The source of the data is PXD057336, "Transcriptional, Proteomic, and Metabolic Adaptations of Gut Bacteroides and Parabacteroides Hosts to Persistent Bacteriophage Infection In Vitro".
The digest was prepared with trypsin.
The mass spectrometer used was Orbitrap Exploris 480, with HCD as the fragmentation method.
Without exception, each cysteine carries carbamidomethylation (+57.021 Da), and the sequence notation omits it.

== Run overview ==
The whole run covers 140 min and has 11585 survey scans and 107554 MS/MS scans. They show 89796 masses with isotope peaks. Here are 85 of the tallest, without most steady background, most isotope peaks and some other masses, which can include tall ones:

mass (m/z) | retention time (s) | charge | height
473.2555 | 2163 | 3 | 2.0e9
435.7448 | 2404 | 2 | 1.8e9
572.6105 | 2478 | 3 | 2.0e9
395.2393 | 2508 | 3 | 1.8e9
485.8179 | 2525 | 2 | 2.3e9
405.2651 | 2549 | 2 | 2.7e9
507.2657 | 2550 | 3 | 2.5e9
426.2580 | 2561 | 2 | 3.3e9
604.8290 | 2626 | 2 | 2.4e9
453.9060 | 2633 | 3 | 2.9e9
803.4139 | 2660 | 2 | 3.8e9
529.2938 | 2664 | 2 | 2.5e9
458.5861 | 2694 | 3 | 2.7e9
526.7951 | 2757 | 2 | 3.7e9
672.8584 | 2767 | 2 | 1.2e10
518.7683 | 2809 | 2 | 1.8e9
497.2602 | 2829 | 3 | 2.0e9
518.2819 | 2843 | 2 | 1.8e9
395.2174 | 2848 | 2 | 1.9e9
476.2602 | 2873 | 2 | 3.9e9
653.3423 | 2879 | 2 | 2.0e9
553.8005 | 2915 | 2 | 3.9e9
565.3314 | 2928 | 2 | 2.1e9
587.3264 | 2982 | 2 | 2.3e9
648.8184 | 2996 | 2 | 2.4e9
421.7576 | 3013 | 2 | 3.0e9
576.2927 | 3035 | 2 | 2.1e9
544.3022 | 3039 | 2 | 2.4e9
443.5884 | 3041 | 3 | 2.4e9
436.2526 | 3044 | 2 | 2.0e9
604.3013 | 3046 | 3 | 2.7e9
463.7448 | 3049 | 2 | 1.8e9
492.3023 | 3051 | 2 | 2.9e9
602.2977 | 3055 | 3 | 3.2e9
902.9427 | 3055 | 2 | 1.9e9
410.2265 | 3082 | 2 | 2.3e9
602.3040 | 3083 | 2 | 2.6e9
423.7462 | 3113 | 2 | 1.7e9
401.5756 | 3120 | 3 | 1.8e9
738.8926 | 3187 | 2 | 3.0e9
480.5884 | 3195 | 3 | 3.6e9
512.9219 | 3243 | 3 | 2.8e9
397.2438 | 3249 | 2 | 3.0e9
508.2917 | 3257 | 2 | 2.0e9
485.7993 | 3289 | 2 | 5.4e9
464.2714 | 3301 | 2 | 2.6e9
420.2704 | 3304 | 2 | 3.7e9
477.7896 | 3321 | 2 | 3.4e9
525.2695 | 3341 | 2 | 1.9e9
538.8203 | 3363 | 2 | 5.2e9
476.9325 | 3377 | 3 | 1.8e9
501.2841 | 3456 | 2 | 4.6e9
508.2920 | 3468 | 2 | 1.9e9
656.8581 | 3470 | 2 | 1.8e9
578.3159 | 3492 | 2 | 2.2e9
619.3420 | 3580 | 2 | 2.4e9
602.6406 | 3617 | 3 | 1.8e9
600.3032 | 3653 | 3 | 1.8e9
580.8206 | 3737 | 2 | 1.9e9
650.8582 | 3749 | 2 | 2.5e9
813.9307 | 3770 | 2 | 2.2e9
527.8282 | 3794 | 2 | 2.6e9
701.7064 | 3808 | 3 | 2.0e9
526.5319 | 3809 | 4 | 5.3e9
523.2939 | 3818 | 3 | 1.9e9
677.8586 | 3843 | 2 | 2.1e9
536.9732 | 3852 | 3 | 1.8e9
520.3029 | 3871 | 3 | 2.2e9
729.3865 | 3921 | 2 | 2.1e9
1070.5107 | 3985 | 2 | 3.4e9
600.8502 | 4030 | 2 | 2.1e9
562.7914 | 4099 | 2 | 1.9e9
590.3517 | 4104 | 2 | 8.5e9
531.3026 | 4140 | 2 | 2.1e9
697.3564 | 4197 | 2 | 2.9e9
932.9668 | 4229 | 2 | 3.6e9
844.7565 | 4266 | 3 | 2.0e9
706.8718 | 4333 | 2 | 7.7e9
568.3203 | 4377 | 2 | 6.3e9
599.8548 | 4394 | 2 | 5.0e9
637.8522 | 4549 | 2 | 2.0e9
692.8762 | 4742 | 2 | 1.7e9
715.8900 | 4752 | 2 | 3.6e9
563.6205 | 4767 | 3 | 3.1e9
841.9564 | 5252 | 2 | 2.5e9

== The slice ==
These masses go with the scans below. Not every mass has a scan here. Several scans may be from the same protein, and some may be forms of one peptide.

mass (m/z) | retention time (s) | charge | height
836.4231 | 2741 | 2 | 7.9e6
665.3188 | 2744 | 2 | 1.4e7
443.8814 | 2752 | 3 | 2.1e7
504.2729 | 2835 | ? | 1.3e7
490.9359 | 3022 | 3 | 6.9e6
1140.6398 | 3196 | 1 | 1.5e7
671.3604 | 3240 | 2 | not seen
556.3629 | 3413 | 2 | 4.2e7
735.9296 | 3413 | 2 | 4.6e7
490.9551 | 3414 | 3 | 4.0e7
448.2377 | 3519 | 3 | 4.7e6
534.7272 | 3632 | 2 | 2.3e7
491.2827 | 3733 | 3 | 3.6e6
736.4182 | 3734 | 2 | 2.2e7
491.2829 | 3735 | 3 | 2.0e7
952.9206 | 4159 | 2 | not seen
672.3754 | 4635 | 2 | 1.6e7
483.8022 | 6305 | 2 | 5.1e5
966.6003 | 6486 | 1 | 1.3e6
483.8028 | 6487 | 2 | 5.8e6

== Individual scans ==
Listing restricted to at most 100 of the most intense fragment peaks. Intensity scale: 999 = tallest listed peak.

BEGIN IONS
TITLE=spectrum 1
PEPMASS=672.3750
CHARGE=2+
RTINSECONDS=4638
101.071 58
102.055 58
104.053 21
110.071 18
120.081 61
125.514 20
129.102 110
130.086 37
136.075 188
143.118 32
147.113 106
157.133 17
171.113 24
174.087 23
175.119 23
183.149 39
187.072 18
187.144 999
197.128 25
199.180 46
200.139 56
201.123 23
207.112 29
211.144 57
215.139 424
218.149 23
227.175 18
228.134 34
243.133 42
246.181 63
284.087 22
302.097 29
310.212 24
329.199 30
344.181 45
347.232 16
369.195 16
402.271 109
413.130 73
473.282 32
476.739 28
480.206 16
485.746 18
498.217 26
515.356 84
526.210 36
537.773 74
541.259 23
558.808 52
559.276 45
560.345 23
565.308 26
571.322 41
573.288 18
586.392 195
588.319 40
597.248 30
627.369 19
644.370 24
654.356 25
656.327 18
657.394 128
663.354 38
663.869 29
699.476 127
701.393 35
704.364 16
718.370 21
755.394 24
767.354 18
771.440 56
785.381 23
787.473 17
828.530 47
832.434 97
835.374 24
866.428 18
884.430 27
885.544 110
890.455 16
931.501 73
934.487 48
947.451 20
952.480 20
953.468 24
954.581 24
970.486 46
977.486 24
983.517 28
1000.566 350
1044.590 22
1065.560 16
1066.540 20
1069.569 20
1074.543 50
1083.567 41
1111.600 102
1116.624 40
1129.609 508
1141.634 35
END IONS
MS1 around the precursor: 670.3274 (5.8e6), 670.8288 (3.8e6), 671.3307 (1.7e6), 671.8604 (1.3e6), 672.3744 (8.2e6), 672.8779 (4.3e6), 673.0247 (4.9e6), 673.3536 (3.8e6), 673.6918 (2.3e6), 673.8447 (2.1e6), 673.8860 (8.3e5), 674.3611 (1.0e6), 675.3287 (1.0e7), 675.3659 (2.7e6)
Matched peaks: y1 +K = 147.113, y2 +V = 246.181, y4 +GV = 402.271, y5 +L = 515.356, y6 +A = 586.392, y7 +I = 699.476, y9 +GE = 885.544, y10 +N(+0.98) = 1000.566, y11 +E = 1129.609, y11++ = 565.308, b2 +TL = 215.139, b3 +E = 344.181, y1-H2O = 129.102, y1-NH3 = 130.086, y11-H2O = 1111.600, b2-H2O = 197.128, b5-H2O = 498.217, a2 = 187.144, LG-CO internal = 143.118, LG internal = 171.113, GE internal = 187.072, LE internal = 243.133, EN(+0.98)G-H2O internal = 284.087, EN(+0.98)G internal = 302.097, Imm-E = 102.055
First choice: TLEN(+0.98)GEIALGVVK
Confidence: 99%
From: Na(+)-translocating NADH-quinone reductase subunit C (nqrC, A0A415AQY6, Bacteroides intestinalis)

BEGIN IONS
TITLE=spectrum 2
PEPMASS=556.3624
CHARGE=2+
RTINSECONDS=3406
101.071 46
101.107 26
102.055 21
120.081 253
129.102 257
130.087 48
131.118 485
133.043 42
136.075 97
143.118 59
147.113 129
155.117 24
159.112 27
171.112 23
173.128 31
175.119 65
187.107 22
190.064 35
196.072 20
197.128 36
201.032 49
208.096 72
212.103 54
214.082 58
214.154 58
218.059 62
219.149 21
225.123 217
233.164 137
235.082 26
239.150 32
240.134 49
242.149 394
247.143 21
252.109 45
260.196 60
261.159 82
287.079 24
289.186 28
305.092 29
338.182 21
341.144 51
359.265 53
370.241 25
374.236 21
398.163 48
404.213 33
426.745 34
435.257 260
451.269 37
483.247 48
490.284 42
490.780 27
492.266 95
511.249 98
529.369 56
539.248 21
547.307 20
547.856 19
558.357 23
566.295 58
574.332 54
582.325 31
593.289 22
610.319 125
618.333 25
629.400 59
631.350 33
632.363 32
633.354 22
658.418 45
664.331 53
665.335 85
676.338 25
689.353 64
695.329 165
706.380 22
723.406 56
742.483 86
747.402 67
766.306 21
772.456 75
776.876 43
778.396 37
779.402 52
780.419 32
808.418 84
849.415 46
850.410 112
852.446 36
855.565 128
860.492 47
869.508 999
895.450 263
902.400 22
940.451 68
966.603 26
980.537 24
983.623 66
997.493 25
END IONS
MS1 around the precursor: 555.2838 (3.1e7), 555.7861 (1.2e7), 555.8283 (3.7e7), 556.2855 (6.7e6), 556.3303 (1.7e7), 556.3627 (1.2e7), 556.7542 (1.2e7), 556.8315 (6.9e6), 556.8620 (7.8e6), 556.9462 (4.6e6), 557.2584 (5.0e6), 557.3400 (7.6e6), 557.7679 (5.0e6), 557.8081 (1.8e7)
Matched peaks: y1 +K = 147.113, y2 +I = 260.196, y3 +N = 374.236, y5 +AL = 558.357, y6 +A = 629.400, y7 +L = 742.483, y8 +I = 855.565, y9 +Q = 983.623, b3 +KQI = 370.241, y1-H2O = 129.102, y1-NH3 = 130.087, y9-NH3 = 966.603, b2-H2O = 239.150, b2-NH3 = 240.134, a1 = 101.107, precursor-NH3++ = 547.856, Imm-Q = 101.071
First choice: KQILAALNIK
Confidence: 90%
From: Na(+)-translocating NADH-quinone reductase subunit C (nqrC, A0A415AQY6, Bacteroides intestinalis)
Likely interfering peptide: GCSIEDIYR/2 at m/z 556.75, with y1 = 175.119, b2 = 218.059, b3 = 305.092, y2 = 338.182, y3 = 451.269, y4 = 566.295, y5 = 695.329, y6 = 808.418, y7 = 895.450

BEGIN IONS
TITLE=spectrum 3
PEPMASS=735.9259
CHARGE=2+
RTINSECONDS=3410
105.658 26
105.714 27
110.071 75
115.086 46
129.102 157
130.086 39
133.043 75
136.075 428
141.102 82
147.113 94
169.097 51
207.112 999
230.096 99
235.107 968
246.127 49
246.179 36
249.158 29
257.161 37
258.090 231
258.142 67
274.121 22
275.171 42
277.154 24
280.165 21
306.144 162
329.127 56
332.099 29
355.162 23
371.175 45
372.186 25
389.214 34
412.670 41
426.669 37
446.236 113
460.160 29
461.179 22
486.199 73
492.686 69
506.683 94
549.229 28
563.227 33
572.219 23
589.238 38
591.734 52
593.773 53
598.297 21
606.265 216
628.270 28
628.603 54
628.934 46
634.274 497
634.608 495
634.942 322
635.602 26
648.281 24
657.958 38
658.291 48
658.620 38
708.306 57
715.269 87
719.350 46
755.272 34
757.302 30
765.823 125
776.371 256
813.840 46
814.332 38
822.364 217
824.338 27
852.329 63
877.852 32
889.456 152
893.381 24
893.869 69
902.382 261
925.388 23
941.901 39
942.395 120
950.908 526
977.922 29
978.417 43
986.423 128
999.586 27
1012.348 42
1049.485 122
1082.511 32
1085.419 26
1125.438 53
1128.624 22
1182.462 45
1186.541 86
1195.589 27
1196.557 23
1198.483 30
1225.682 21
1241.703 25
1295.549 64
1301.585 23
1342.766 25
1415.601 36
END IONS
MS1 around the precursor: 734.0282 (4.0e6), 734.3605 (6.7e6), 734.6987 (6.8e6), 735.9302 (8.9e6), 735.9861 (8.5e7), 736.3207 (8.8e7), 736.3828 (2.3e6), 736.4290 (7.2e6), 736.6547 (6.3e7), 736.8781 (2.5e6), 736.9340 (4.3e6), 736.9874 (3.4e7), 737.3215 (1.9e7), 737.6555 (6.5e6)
Matched peaks: y1 +K = 147.113, y2 +V = 246.179, y10 = 999.586, y11 +E = 1128.624, y12 +L = 1241.703, y13 +T = 1342.766, b12 = 1225.682, y1-H2O = 129.102, y1-NH3 = 130.086
First choice: KTLENGEIALGVVK
Confidence: 90%
From: Na(+)-translocating NADH-quinone reductase subunit C (nqrC, A0A415AQY6, Bacteroides intestinalis)
Likely interfering peptide: AYAPCIDNDHCLGICGNQK/3 at m/z 735.99, with b2 = 235.107, y2 = 275.171, b3 = 306.144, y3 = 389.214, y4 = 446.236, b5 = 563.227, y5 = 606.265, y6 = 719.350, y7 = 776.371, y8 = 889.456, y9 = 1049.485, y10 = 1186.541

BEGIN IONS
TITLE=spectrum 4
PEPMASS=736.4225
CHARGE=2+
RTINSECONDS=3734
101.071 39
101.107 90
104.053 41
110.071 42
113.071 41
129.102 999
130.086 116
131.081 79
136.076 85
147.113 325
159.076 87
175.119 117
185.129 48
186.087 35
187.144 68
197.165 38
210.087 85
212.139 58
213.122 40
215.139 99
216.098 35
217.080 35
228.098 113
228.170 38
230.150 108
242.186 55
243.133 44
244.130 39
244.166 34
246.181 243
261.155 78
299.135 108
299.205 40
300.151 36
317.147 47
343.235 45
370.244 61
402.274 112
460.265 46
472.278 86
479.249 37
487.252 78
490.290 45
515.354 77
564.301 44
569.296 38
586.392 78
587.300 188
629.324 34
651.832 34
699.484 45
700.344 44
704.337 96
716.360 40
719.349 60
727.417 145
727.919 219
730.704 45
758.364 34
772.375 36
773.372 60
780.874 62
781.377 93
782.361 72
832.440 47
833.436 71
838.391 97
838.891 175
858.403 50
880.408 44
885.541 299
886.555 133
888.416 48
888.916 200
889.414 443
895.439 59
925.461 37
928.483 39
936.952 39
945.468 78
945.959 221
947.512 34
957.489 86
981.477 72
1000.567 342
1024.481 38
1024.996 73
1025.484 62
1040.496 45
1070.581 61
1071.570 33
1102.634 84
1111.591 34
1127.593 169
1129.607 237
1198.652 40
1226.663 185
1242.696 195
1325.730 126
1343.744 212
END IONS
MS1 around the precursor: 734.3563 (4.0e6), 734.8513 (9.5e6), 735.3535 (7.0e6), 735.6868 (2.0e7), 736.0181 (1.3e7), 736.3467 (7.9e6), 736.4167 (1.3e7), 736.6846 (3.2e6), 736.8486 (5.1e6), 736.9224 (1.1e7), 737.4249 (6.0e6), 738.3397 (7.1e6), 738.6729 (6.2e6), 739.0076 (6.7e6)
Compared with scan 3, this peptide measures about 0.99 Da heavier. Recurring here: scan 3's y1 and y2. Moved by the same mass: that scan's b12 to 1226.663, y10 to 1000.567, y11 to 1129.607, y12 to 1242.696, y13 to 1343.744.
Matched peaks: y1 +K = 147.113, y2 +V = 246.181, y4 +GV = 402.274, y5 +L = 515.354, y6 +A = 586.392, y9 +GEI = 885.541, y10 +N(+0.98) = 1000.567, y11 +E = 1129.607, y12 +L = 1242.696, y13 +T = 1343.744, b2 +KT = 230.150, b3 +L = 343.235, b4 +E = 472.278, b5 +N(+0.98) = 587.300, b7 +GE = 773.372, b9 +IA = 957.489, b9++ = 479.249, b10 +L = 1070.581, b11 +G = 1127.593, b11++ = 564.301, b12 +V = 1226.663, b13 +V = 1325.730, y1-H2O = 129.102, y1-NH3 = 130.086, y2-H2O = 228.170, y11-H2O = 1111.591, b2-H2O = 212.139, b2-NH3 = 213.122, b5-H2O = 569.296, a1 = 101.107, precursor-H2O++ = 727.417, IA internal = 185.129, TL-CO internal = 187.144, TL internal = 215.139, LE internal = 243.133, precursor-H2O++ isotope = 727.919
First choice: KTLEN(+0.98)GEIALGVVK
Confidence: 99%
From: Na(+)-translocating NADH-quinone reductase subunit C (nqrC, A0A415AQY6, Bacteroides intestinalis)

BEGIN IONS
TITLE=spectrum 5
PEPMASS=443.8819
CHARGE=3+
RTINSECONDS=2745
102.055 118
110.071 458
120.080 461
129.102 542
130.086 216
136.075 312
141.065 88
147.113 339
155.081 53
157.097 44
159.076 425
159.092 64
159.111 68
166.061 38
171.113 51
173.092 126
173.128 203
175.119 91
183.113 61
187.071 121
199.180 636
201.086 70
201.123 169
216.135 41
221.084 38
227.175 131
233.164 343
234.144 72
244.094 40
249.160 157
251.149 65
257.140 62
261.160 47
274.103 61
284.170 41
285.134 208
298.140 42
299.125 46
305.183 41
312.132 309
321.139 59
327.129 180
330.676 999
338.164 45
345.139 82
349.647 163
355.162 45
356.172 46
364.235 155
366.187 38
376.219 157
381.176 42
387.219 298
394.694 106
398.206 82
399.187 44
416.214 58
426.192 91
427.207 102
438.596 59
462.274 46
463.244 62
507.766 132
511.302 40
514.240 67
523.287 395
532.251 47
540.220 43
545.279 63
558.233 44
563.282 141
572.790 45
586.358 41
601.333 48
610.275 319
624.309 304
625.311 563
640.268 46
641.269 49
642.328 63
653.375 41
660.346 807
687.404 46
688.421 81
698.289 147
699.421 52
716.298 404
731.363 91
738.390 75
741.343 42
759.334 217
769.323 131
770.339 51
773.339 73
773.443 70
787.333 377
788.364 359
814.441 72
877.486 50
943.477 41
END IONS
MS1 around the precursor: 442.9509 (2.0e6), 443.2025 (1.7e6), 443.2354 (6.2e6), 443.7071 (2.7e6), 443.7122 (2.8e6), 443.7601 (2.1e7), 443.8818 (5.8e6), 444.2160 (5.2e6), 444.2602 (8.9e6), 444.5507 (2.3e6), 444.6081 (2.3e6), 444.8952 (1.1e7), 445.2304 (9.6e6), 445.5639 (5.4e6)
Matched peaks: y1 +K = 147.113, y6 = 814.441, y7 +E = 943.477, y8++ +A = 507.766, b2 +DA = 187.071, y1-H2O = 129.102, y1-NH3 = 130.086, y7-H2O++ = 463.244, y9-H2O++ = 563.282, a2 = 159.076, Imm-E = 102.055, Imm-Y = 136.075
First choice: DAEAEYNKYVK
Confidence: 85%
From: Na(+)-translocating NADH-quinone reductase subunit C (nqrC, A0A415AQY6, Bacteroides intestinalis)

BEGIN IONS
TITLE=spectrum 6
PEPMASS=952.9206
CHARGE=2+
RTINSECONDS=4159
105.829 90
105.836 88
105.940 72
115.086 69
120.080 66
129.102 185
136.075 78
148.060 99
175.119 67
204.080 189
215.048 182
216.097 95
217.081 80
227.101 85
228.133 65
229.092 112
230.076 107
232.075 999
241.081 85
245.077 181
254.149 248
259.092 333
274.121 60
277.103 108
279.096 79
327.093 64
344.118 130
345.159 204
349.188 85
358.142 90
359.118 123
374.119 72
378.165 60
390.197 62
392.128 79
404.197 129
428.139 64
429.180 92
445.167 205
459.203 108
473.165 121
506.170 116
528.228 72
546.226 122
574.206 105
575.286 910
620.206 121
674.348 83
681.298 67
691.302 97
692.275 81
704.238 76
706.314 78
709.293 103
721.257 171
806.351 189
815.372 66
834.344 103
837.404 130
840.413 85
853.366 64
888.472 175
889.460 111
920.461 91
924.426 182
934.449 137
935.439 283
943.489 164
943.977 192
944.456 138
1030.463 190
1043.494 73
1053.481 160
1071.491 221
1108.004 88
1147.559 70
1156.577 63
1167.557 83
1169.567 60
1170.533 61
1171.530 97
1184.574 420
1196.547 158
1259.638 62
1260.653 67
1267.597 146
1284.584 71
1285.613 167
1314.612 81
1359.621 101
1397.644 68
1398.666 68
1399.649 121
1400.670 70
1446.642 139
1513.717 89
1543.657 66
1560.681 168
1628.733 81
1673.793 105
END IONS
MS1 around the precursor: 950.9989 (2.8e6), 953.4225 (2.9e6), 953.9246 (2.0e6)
Matched peaks: y1 +E = 148.060, y2 +E = 277.103, y3 +D = 392.128, y4 +N = 506.170, y5 +N = 620.206, y6 +T = 721.257, y7 +L = 834.344, y10 +KSF = 1196.547, y11 +Y = 1359.621, y12 +S = 1446.642, y13 +N = 1560.681, y14 +L = 1673.793, b2 +AC = 232.075, b3 +L = 345.159, b4 +N = 459.203, b5 +S = 546.226, b6 +Y = 709.293, b7 +K = 837.404, b8 +S = 924.426, b9 +F = 1071.491, b10 +L = 1184.574, b11 +T = 1285.613, b12 +N = 1399.649, b13 +N = 1513.717, b14 +D = 1628.733, y2-H2O = 259.092, y3-H2O = 374.119, y6-NH3 = 704.238, y13-NH3 = 1543.657, b5-H2O = 528.228, b6-NH3 = 692.275, b9-H2O = 1053.481, b10-NH3 = 1167.557, b11-H2O = 1267.597, b14-NH3++ = 806.351, a2 = 204.080, a6 = 681.298, a9 = 1043.494, a10 = 1156.577, TN internal = 216.097, DE-CO internal = 217.081, LN internal = 228.133, NN internal = 229.092, ND internal = 230.076, DE internal = 245.077, CL internal = 274.121, NND internal = 344.118, NDE internal = 359.118, TNND internal = 445.167, NNDE internal = 473.165, Imm-F = 120.080, Imm-Y = 136.075
First choice: ACLNSYKSFLTNNDEE
Confidence: 99%
From: Na(+)-translocating NADH-quinone reductase subunit C (nqrC, A0A415AQY6, Bacteroides intestinalis)

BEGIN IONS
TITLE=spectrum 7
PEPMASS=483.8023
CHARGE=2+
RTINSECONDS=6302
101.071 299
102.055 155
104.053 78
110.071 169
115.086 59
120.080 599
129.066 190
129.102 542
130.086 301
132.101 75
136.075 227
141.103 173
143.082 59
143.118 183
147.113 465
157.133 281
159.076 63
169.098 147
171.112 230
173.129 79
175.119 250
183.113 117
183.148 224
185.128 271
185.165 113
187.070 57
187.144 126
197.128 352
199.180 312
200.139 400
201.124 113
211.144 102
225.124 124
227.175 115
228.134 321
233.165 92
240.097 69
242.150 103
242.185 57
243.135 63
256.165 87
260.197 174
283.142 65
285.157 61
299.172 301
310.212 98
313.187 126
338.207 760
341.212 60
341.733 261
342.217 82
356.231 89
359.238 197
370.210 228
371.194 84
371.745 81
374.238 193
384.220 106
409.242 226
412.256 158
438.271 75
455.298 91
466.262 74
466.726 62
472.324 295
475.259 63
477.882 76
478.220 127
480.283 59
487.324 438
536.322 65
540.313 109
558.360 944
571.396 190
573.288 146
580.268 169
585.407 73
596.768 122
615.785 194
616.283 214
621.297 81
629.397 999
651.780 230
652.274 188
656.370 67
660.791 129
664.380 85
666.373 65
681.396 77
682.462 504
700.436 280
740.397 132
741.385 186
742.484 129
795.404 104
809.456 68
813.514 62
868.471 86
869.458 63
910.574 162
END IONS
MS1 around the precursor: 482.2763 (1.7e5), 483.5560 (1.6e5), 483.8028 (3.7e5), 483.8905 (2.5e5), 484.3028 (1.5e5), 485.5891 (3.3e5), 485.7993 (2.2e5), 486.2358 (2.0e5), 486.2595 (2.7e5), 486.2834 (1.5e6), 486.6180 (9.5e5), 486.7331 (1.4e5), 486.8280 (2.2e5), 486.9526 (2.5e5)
Relative to scan 2, the neutral mass is about 145.12 Da lighter. The peaks in common include that scan's y1, y2, y3, y5, y6 and y7. Moved by the same mass: scan 2's b3 to 225.124 (b2 here).
Matched peaks: y1 +K = 147.113, y2 +I = 260.197, y3 +N = 374.238, y4 +L = 487.324, y5 +A = 558.360, y6 +A = 629.397, y7 +L = 742.484, y7++ = 371.745, b2 +(-17.03)-QI = 225.124, b3 +L = 338.207, b4 +A = 409.242, b5 +A = 480.283, y1-H2O = 129.102, y1-NH3 = 130.086, y2-H2O = 242.185, y3-H2O = 356.231, a2 = 197.128, a3 = 310.212, LAA internal = 256.165, AALN internal = 370.210, Imm-Q = 101.071
First choice: (-17.03)-QILAALNIK
Confidence: 99%
From: Na(+)-translocating NADH-quinone reductase subunit C (nqrC, A0A415AQY6, Bacteroides intestinalis)
Likely interfering peptide: NIALQPLEVIIAR/3 at m/z 483.96, with y1 = 175.119, b2 = 228.134, b3 = 299.172, y3 = 359.238, b4 = 412.256, y4 = 472.324, b5 = 540.313, y5 = 571.396, y6 = 700.436, y7 = 813.514, y8 = 910.574

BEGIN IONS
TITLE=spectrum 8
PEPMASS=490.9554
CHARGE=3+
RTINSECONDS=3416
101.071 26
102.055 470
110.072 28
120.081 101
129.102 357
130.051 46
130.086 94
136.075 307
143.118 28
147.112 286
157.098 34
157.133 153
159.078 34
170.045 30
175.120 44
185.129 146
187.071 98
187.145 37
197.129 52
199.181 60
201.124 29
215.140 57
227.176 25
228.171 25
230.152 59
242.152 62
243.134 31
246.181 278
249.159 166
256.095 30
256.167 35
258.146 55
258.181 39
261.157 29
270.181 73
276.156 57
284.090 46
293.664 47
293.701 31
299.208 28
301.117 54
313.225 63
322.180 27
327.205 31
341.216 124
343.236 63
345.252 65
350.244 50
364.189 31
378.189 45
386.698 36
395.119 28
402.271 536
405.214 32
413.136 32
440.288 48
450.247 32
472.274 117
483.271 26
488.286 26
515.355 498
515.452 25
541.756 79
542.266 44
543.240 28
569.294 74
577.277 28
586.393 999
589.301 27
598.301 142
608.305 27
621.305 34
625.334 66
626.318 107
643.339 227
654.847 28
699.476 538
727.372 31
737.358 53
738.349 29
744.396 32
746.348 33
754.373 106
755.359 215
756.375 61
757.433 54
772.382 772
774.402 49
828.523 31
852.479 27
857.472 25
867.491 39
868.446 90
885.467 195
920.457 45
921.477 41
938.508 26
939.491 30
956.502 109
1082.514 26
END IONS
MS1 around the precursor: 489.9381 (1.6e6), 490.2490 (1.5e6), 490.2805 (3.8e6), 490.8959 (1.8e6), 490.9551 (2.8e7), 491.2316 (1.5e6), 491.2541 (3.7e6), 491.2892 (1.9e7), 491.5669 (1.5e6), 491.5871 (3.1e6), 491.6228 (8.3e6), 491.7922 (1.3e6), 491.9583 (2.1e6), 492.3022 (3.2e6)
Compared with scan 4, this peptide measures about 0.99 Da lighter. The peaks in common include scan 4's b2, b3, b4, y1, y2, y4, y5 and y6. Moved by the same mass: that scan's b7 to 772.382, b9 to 956.502.
Matched peaks: y1 +K = 147.112, y2 +V = 246.181, y3 +V = 345.252, y4 +G = 402.271, y5 +L = 515.355, y5++ = 258.181, y6 +A = 586.393, y6++ = 293.701, y7 +I = 699.476, y7++ = 350.244, y8 +E = 828.523, b2 +KT = 230.152, b3 +L = 343.236, b4 +E = 472.274, b5++ +N = 293.664, b6 +G = 643.339, b6++ = 322.180, b7 +E = 772.382, b7++ = 386.698, b8 +I = 885.467, b9 +A = 956.502, y1-H2O = 129.102, y1-NH3 = 130.086, y2-H2O = 228.171, b5-NH3 = 569.294, b6-H2O = 625.334, b6-NH3 = 626.318, b7-H2O = 754.373, b7-NH3 = 755.359, b7-NH3++ = 378.189, b8-NH3 = 868.446, b9-H2O = 938.508, b9-NH3 = 939.491, a8 = 857.472, GV internal = 157.098, IA-CO internal = 157.133, GE-CO internal = 159.078, IA internal = 185.129, GE internal = 187.071, TL-CO internal = 187.145, TL-H2O internal = 197.129, TL internal = 215.140, ALG internal = 242.152, LE internal = 243.134, GVV internal = 256.167, LGV internal = 270.181, ENG internal = 301.117, ALGV internal = 341.216, Imm-E = 102.055
First choice: KTLENGEIALGVVK
Confidence: 99%
From: Na(+)-translocating NADH-quinone reductase subunit C (nqrC, A0A415AQY6, Bacteroides intestinalis)

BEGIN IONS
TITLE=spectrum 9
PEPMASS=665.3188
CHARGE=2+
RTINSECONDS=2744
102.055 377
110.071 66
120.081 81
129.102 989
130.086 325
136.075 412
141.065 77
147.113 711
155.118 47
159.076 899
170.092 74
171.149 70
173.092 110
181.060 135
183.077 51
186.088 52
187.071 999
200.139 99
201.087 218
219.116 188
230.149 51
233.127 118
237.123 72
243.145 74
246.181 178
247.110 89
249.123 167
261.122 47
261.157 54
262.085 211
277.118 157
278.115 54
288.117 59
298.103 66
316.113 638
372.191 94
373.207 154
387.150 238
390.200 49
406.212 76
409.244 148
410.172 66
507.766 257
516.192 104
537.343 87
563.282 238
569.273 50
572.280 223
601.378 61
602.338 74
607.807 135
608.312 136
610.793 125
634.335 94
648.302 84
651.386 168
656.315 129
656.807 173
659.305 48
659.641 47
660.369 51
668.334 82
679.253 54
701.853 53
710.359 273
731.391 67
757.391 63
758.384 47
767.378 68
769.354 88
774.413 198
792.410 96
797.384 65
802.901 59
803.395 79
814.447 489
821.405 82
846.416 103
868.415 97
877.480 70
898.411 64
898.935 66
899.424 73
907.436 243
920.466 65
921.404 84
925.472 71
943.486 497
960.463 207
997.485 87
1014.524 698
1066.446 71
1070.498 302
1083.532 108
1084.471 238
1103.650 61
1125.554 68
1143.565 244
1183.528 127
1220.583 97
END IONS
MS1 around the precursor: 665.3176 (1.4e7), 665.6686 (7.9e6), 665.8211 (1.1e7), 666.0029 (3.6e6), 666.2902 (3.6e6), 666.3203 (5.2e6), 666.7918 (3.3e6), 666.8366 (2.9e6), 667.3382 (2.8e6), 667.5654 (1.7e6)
The same neutral mass as scan 5, at another charge and at about the same time. Recurring here: that scan's b2, y1, y6, y7 and y8++.
Matched peaks: y1 +K = 147.113, y2 +V = 246.181, y3 +Y = 409.244, y4 +K = 537.343, y5 +N = 651.386, y6 +Y = 814.447, y7 +E = 943.486, y8 +A = 1014.524, y8++ = 507.766, y9 +E = 1143.565, y9++ = 572.280, y10++ +A = 607.807, b2 +DA = 187.071, b3 +E = 316.113, b4 +A = 387.150, b5 +E = 516.192, b6 +Y = 679.253, b8 +NK = 921.404, b10 +YV = 1183.528, y1-H2O = 129.102, y1-NH3 = 130.086, y7-H2O = 925.472, y9-H2O = 1125.554, y9-H2O++ = 563.282, b3-H2O = 298.103, b9-H2O = 1066.446, a2 = 159.076, a3 = 288.117, precursor-H2O++ = 656.315, precursor-NH3++ = 656.807, AE-CO internal = 173.092, AE-H2O internal = 183.077, AE internal = 201.087, NK internal = 243.145, YN internal = 278.115, YNKY internal = 569.273, Imm-E = 102.055, Imm-Y = 136.075, y10++ isotope = 608.312
First choice: DAEAEYNKYVK
Confidence: 99%
From: Na(+)-translocating NADH-quinone reductase subunit C (nqrC, A0A415AQY6, Bacteroides intestinalis)
Likely interfering peptide: AKEFIANPYNDETKPEK/3 at m/z 665.33, with b2 = 200.139, y3 = 373.207, b6 = 660.369, y6 = 731.391, b7 = 774.413, y7 = 846.416, y8 = 960.463, y10 = 1220.583

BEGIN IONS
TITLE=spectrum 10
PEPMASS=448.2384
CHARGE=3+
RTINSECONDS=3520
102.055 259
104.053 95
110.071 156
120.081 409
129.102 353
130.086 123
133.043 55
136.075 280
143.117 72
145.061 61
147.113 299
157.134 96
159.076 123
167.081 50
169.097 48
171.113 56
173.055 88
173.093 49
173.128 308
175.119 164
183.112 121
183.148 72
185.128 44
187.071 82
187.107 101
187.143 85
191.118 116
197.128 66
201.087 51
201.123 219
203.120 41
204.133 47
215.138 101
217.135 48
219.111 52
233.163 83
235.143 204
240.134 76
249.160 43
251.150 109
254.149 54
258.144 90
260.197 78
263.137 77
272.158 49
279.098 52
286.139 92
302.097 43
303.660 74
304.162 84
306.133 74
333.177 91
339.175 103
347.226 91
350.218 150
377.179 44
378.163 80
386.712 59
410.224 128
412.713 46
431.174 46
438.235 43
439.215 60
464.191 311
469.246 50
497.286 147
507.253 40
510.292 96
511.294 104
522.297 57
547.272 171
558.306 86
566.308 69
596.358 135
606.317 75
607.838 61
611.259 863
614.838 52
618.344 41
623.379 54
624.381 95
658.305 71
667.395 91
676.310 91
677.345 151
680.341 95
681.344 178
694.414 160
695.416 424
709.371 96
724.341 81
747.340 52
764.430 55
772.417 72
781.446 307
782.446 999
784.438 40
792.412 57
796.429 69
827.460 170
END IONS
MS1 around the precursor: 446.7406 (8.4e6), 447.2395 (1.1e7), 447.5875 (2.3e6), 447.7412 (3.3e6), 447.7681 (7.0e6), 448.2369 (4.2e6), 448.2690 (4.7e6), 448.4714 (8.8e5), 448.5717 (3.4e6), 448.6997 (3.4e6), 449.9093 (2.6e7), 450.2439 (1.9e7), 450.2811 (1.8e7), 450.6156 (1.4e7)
Matched peaks: y1 +K = 147.113, y3 +GE = 333.177, y5 +VN(+0.98) = 547.272, y6 +E = 676.310, y7 +A = 747.340, b2 +LH = 251.150, b3 +V = 350.218, b4 +F = 497.286, b5 +V = 596.358, b6 +A = 667.395, b7 +E = 796.429, y1-H2O = 129.102, y1-NH3 = 130.086, y2-H2O = 258.144, y4-NH3 = 431.174, y6-H2O = 658.305, y11-H2O++ = 606.317, Imm-E = 102.055, Imm-H = 110.071, Imm-F = 120.081
First choice: LHVFVAEVN(+0.98)GEK
Confidence: 98%
From: Na(+)-translocating NADH-quinone reductase subunit C (nqrC, A0A415AQY6, Bacteroides intestinalis)

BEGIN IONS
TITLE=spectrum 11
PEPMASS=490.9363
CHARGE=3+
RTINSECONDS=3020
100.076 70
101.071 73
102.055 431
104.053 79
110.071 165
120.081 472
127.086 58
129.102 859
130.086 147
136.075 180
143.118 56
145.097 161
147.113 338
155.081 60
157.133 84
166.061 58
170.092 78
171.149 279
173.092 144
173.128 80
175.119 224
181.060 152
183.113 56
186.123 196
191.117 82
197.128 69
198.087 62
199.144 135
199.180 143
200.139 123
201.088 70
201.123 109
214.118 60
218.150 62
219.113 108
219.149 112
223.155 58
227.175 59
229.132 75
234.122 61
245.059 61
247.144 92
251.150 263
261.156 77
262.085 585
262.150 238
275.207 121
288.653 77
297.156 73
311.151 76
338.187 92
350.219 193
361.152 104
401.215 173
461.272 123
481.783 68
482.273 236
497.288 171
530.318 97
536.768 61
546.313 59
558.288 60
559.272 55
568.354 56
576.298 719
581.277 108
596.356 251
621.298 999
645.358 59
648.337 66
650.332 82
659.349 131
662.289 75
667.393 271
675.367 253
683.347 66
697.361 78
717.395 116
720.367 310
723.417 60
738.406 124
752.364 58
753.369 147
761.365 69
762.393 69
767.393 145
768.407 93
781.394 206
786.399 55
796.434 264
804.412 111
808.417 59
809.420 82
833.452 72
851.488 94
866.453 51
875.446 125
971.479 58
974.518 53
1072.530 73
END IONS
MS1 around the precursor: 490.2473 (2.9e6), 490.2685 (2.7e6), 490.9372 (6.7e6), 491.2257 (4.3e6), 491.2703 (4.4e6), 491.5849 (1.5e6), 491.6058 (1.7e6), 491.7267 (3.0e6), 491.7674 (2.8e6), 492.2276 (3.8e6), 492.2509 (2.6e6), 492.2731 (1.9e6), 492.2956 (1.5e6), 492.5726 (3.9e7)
Relative to scan 10, this peptide measures about 128.09 Da heavier. The peaks in common include that scan's b2, b3, b4, b5, b6, b7 and y1. Shifted by that mass: that scan's y3 to 461.272 (y4 here), y5 to 675.367 (y6 here), y6 to 804.412 (y7 here), y7 to 875.446 (y8 here).
Matched peaks: y1 +K = 147.113, y2 +K = 275.207, y4 +GE = 461.272, y5 +N(+0.98) = 576.298, y5++ = 288.653, y6 +V = 675.367, y6++ = 338.187, y7 +E = 804.412, y8 +A = 875.446, y9 +V = 974.518, b2 +LH = 251.150, b3 +V = 350.219, b4 +F = 497.288, b5 +V = 596.356, b6 +A = 667.393, b7 +E = 796.434, y1-H2O = 129.102, y1-NH3 = 130.086, y5-H2O = 558.288, y5-NH3 = 559.272, y7-H2O = 786.399, a2 = 223.155, Imm-E = 102.055, Imm-H = 110.071, Imm-F = 120.081
First choice: LHVFVAEVN(+0.98)GEKK
Confidence: 99%
From: Na(+)-translocating NADH-quinone reductase subunit C (nqrC, A0A415AQY6, Bacteroides intestinalis)

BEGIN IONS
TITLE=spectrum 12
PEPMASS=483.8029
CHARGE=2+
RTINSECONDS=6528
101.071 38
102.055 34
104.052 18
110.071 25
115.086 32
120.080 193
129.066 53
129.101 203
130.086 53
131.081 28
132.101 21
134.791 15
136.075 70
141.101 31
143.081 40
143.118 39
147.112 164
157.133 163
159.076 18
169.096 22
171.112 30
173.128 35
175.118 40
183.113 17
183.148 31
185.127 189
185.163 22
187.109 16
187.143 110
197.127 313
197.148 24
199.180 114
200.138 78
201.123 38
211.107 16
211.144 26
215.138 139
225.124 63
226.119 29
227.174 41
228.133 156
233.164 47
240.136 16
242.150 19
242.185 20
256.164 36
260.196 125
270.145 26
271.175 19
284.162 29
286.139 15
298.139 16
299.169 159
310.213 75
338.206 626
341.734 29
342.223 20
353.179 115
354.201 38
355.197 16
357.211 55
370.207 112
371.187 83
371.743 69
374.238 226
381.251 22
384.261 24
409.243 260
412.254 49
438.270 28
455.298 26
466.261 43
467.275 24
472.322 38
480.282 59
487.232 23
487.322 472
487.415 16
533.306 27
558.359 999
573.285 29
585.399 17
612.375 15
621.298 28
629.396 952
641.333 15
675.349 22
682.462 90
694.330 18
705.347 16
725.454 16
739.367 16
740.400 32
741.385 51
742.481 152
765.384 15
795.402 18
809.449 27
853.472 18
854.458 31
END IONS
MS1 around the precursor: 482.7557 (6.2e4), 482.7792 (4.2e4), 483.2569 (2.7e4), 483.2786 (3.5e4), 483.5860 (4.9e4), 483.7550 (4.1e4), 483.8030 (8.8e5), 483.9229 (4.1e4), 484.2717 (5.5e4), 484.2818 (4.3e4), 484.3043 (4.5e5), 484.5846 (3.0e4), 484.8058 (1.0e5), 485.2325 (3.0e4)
Same precursor as scan 7, but 4 min later. Shared peaks include that scan's y1, y2, y3, y4, y5, y6, y7 and y7++.
Matched peaks: y1 +K = 147.112, y2 +I = 260.196, y3 +N = 374.238, y4 +L = 487.322, y5 +A = 558.359, y6 +A = 629.396, y7 +L = 742.481, y7++ = 371.743, b2 +(-17.03)-QI = 225.124, b3 +L = 338.206, b4 +A = 409.243, b5 +A = 480.282, y1-H2O = 129.101, y1-NH3 = 130.086, y2-H2O = 242.185, y3-NH3 = 357.211, y6-NH3 = 612.375, y7-NH3 = 725.454, a2 = 197.127, a3 = 310.213, a4 = 381.251, AA-CO internal = 115.086, AA internal = 143.081, LA-CO internal = 157.133, LA internal = 185.127, IL-CO internal = 199.180, LN-CO internal = 200.138, IL internal = 227.174, LN internal = 228.133, LAA internal = 256.164, ALN internal = 299.169, AALN internal = 370.207, ALNI internal = 412.254, Imm-Q = 101.071
First choice: (-17.03)-QILAALNIK
Confidence: 99%
From: Na(+)-translocating NADH-quinone reductase subunit C (nqrC, A0A415AQY6, Bacteroides intestinalis)

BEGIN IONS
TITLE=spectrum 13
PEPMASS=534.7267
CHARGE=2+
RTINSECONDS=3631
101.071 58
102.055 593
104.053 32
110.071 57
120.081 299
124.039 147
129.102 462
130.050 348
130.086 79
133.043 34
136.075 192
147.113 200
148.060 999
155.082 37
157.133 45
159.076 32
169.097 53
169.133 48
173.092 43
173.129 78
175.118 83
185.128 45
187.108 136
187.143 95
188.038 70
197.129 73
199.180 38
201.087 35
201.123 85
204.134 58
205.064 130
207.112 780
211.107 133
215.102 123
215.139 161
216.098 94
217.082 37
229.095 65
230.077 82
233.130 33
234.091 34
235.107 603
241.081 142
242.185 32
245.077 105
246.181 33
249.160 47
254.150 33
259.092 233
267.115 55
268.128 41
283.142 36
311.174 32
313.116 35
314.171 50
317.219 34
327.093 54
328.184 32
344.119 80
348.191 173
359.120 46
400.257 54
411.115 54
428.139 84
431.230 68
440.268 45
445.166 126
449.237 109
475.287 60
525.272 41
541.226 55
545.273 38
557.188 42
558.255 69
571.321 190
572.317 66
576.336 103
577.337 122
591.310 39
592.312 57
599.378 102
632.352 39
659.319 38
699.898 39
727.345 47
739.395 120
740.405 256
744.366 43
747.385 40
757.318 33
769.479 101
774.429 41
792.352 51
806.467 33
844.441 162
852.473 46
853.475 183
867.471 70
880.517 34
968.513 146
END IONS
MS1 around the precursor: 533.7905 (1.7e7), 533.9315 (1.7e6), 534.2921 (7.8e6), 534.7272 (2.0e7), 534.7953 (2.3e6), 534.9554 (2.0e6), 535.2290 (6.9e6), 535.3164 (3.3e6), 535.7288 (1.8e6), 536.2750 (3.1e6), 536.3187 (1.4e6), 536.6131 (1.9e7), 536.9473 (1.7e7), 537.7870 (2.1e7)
Relative to scan 6, this peptide measures about 836.39 Da lighter. The peaks in common include scan 6's y1. Moved by the same mass: scan 6's b9 to 235.107 (b2 here), b10 to 348.191 (b3 here), b11 to 449.237 (b4 here), b14 to 792.352 (b7 here).
Matched peaks: y1 +E = 148.060, b2 +SF = 235.107, b3 +L = 348.191, b4 +T = 449.237, b7 +NND = 792.352, y1-H2O = 130.050, y2-H2O = 259.092, b4-H2O = 431.230, b5-H2O = 545.273, b6-H2O = 659.319, a2 = 207.112, NND internal = 344.119, NDE internal = 359.120, TNND internal = 445.166, Imm-E = 102.055, Imm-F = 120.081
First choice: SFLTNNDEE
Confidence: 98%
From: Na(+)-translocating NADH-quinone reductase subunit C (nqrC, A0A415AQY6, Bacteroides intestinalis)
Likely interfering peptide: VDIYTGTLGK/2 at m/z 533.79, with y1 = 147.113, y2 = 204.134, b2 = 215.102, y3 = 317.219, b3 = 328.184, y5 = 475.287, y6 = 576.336, y7 = 739.395

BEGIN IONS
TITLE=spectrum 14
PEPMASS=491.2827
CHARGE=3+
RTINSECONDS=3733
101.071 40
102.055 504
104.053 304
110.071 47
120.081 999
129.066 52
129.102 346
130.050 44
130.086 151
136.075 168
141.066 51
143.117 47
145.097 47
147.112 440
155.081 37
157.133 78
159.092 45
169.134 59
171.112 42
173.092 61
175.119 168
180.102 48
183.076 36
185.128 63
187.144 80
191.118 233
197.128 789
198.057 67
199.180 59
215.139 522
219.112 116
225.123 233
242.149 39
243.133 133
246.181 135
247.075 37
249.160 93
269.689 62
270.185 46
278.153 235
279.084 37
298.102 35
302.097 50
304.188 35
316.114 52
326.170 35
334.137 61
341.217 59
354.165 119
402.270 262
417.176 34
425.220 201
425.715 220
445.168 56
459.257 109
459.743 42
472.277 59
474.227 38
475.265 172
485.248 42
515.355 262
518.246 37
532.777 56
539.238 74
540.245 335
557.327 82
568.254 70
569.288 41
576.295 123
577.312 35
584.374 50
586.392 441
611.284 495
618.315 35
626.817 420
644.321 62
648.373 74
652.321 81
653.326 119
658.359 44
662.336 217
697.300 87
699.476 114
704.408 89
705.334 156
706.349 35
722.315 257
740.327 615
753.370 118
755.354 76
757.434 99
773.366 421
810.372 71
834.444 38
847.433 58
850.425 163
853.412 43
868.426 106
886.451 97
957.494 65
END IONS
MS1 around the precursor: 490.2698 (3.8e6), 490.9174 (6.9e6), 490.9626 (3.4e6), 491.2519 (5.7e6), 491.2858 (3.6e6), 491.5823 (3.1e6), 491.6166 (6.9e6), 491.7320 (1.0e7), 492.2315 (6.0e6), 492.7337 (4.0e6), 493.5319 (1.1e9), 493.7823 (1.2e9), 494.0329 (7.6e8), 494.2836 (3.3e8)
Same neutral mass as scan 4, in a different charge state and at about the same time. Shared peaks include that scan's b4, b7, b9, y1, y2, y4, y5 and y6.
Matched peaks: y1 +K = 147.112, y2 +V = 246.181, y4 +GV = 402.270, y5 +L = 515.355, y6 +A = 586.392, y7 +I = 699.476, b4 = 472.277, b6 +N(+0.98)G = 644.321, b7 +E = 773.366, b8 +I = 886.451, b9 +A = 957.494, y1-H2O = 129.102, y1-NH3 = 130.086, b5-H2O = 569.288, b7-H2O = 755.354, Imm-E = 102.055
First choice: KTLEN(+0.98)GEIALGVVK
Confidence: 95%
From: Na(+)-translocating NADH-quinone reductase subunit C (nqrC, A0A415AQY6, Bacteroides intestinalis)

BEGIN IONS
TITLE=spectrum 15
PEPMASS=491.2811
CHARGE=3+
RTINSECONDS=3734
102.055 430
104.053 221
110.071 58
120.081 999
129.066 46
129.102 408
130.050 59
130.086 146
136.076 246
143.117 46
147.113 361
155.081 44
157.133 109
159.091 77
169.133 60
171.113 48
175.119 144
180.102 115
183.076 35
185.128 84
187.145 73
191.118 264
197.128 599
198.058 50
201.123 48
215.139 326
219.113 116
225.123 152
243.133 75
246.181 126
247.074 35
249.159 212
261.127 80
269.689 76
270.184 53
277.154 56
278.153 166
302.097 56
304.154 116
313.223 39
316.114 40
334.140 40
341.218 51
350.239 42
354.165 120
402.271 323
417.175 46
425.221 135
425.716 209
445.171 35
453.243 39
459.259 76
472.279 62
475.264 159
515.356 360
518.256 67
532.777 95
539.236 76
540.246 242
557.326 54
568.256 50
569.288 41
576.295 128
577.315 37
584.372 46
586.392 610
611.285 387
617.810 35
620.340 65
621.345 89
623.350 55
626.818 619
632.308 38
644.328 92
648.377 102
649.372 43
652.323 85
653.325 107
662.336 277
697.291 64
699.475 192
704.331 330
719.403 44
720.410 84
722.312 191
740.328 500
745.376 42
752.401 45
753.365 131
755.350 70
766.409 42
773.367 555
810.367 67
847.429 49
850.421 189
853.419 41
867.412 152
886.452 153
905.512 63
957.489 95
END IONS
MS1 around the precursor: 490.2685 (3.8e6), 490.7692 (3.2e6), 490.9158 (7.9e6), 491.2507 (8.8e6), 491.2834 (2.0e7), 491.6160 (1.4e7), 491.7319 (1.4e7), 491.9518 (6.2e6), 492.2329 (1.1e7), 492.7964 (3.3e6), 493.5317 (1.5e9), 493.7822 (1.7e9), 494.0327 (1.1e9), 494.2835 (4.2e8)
The same precursor as scan 14 and at about the same time. Shared peaks include scan 14's b8, b9, y1, y2, y4, y5, y6 and y7.
Matched peaks: y1 +K = 147.113, y2 +V = 246.181, y4 +GV = 402.271, y5 +L = 515.356, y6 +A = 586.392, y7 +I = 699.475, y7++ = 350.239, b4 = 472.279, b6 +N(+0.98)G = 644.328, b7 +E = 773.367, b8 +I = 886.452, b9 +A = 957.489, y1-H2O = 129.102, y1-NH3 = 130.086, b5-H2O = 569.288, b7-H2O = 755.350, a7 = 745.376, EN(+0.98)G internal = 302.097, ALGV internal = 341.218, Imm-E = 102.055
First choice: KTLEN(+0.98)GEIALGVVK
Confidence: 95%
From: Na(+)-translocating NADH-quinone reductase subunit C (nqrC, A0A415AQY6, Bacteroides intestinalis)

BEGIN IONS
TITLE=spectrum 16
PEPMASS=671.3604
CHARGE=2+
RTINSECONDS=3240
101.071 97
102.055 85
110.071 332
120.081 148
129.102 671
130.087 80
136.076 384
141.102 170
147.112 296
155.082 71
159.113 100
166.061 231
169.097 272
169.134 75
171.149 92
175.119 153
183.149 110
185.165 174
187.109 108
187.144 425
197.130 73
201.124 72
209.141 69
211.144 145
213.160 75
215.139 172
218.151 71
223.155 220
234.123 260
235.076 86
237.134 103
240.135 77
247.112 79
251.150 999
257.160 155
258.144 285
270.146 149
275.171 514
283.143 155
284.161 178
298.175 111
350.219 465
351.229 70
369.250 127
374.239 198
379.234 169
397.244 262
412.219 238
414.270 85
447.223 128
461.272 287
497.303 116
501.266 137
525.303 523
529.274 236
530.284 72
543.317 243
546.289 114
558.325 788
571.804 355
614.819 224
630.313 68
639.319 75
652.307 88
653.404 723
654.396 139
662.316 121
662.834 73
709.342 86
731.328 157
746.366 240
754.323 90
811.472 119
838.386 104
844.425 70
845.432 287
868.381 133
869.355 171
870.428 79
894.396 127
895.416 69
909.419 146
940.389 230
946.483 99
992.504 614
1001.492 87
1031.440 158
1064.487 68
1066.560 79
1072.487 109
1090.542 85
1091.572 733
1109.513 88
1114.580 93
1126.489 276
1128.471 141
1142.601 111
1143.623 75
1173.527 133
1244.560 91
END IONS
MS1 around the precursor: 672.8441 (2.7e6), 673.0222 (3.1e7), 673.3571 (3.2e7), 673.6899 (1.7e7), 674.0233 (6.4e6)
Relative to scan 10, this peptide measures about 0.99 Da lighter. Shared peaks include that scan's b2, b3 and y1. Moved by the same mass: scan 10's y5 to 546.289, y7 to 746.366.
Matched peaks: y1 +K = 147.112, y4 +NGE = 447.223, y5 +V = 546.289, y7 +AE = 746.366, y8 +V = 845.432, y9 +F = 992.504, y10 +V = 1091.572, y11++ +H = 614.819, b2 +LH = 251.150, b3 +V = 350.219, b10 = 1066.560, y1-H2O = 129.102, y1-NH3 = 130.087, y2-H2O = 258.144, a2 = 223.155, Imm-E = 102.055, Imm-H = 110.071, Imm-F = 120.081
First choice: LHVFVAEVNGEK
Confidence: 99%
From: Na(+)-translocating NADH-quinone reductase subunit C (nqrC, A0A415AQY6, Bacteroides intestinalis)

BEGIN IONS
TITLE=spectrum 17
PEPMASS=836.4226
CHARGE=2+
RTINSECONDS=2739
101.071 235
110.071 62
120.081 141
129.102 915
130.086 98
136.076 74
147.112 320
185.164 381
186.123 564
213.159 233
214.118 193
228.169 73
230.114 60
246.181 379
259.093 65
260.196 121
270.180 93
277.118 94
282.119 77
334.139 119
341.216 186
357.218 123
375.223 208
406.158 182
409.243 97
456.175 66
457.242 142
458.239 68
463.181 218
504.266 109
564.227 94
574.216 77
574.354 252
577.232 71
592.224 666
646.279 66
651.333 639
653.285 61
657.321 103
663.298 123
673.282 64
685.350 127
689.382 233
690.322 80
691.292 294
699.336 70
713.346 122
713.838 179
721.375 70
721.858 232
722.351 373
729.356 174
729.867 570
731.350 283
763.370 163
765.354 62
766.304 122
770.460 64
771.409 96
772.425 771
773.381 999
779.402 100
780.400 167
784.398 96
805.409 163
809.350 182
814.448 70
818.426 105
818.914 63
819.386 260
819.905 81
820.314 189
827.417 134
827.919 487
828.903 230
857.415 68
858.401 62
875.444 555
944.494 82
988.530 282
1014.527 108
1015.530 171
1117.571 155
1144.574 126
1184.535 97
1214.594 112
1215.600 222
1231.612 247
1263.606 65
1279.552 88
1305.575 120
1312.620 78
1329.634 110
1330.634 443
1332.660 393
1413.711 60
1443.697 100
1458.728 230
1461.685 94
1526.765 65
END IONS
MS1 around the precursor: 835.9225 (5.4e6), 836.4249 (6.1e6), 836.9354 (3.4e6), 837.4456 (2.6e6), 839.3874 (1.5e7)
Relative to scan 9, the neutral mass is about 342.21 Da heavier. Recurring here: that scan's y1, y2, y3, y6 and y8. Moved by the same mass: that scan's b5 to 858.401 (b8 here), b8 to 1263.606 (b11 here).
Matched peaks: y1 +K = 147.112, y2 +V = 246.181, y3 +Y = 409.243, y6 +YNK = 814.448, y8 +AE = 1014.527, y10 +AE = 1214.594, y11 +D = 1329.634, y12++ +K = 729.356, b8 = 858.401, b11 +YNK = 1263.606, b12++ +Y = 713.838, b13++ +V = 763.370, y1-H2O = 129.102, y1-NH3 = 130.086, y2-H2O = 228.169, y11-NH3 = 1312.620, precursor-H2O++ = 827.417, Imm-Y = 136.076
First choice: DVKDAEAEYNKYVK
Confidence: 90%
From: a variant or close relative of Na(+)-translocating NADH-quinone reductase subunit C (nqrC, A0A415AQY6, Bacteroides intestinalis)

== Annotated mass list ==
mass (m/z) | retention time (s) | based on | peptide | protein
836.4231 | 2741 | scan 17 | DVKDAEAEYNKYVK | a variant or close relative of nqrC
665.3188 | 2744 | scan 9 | DAEAEYNKYVK | nqrC
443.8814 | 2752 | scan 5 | DAEAEYNKYVK | nqrC
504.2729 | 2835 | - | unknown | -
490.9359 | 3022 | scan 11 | LHVFVAEVN(+0.98)GEKK | nqrC
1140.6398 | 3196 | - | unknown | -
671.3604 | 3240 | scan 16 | LHVFVAEVNGEK | nqrC
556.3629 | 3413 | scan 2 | KQILAALNIK | nqrC
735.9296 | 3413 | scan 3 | KTLENGEIALGVVK | nqrC
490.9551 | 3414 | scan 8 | KTLENGEIALGVVK | nqrC
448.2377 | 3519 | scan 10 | LHVFVAEVN(+0.98)GEK | nqrC
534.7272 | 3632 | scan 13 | SFLTNNDEE | nqrC
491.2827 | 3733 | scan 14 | KTLEN(+0.98)GEIALGVVK | nqrC
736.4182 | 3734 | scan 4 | KTLEN(+0.98)GEIALGVVK | nqrC
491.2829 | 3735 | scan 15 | KTLEN(+0.98)GEIALGVVK | nqrC
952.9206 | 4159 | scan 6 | ACLNSYKSFLTNNDEE | nqrC
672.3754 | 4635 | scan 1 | TLEN(+0.98)GEIALGVVK | nqrC
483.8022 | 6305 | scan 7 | (-17.03)-QILAALNIK | nqrC
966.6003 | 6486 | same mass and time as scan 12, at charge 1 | (-17.03)-QILAALNIK | nqrC
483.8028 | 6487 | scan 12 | (-17.03)-QILAALNIK | nqrC

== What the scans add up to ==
- Scans 1, 2, 3, 4, 5, 6, 7, 8, 9, 10, 11, 12, 13, 14, 15, 16 and 17: 10 peptides of Na(+)-translocating NADH-quinone reductase subunit C (nqrC, A0A415AQY6, Bacteroides intestinalis) or of its close relatives.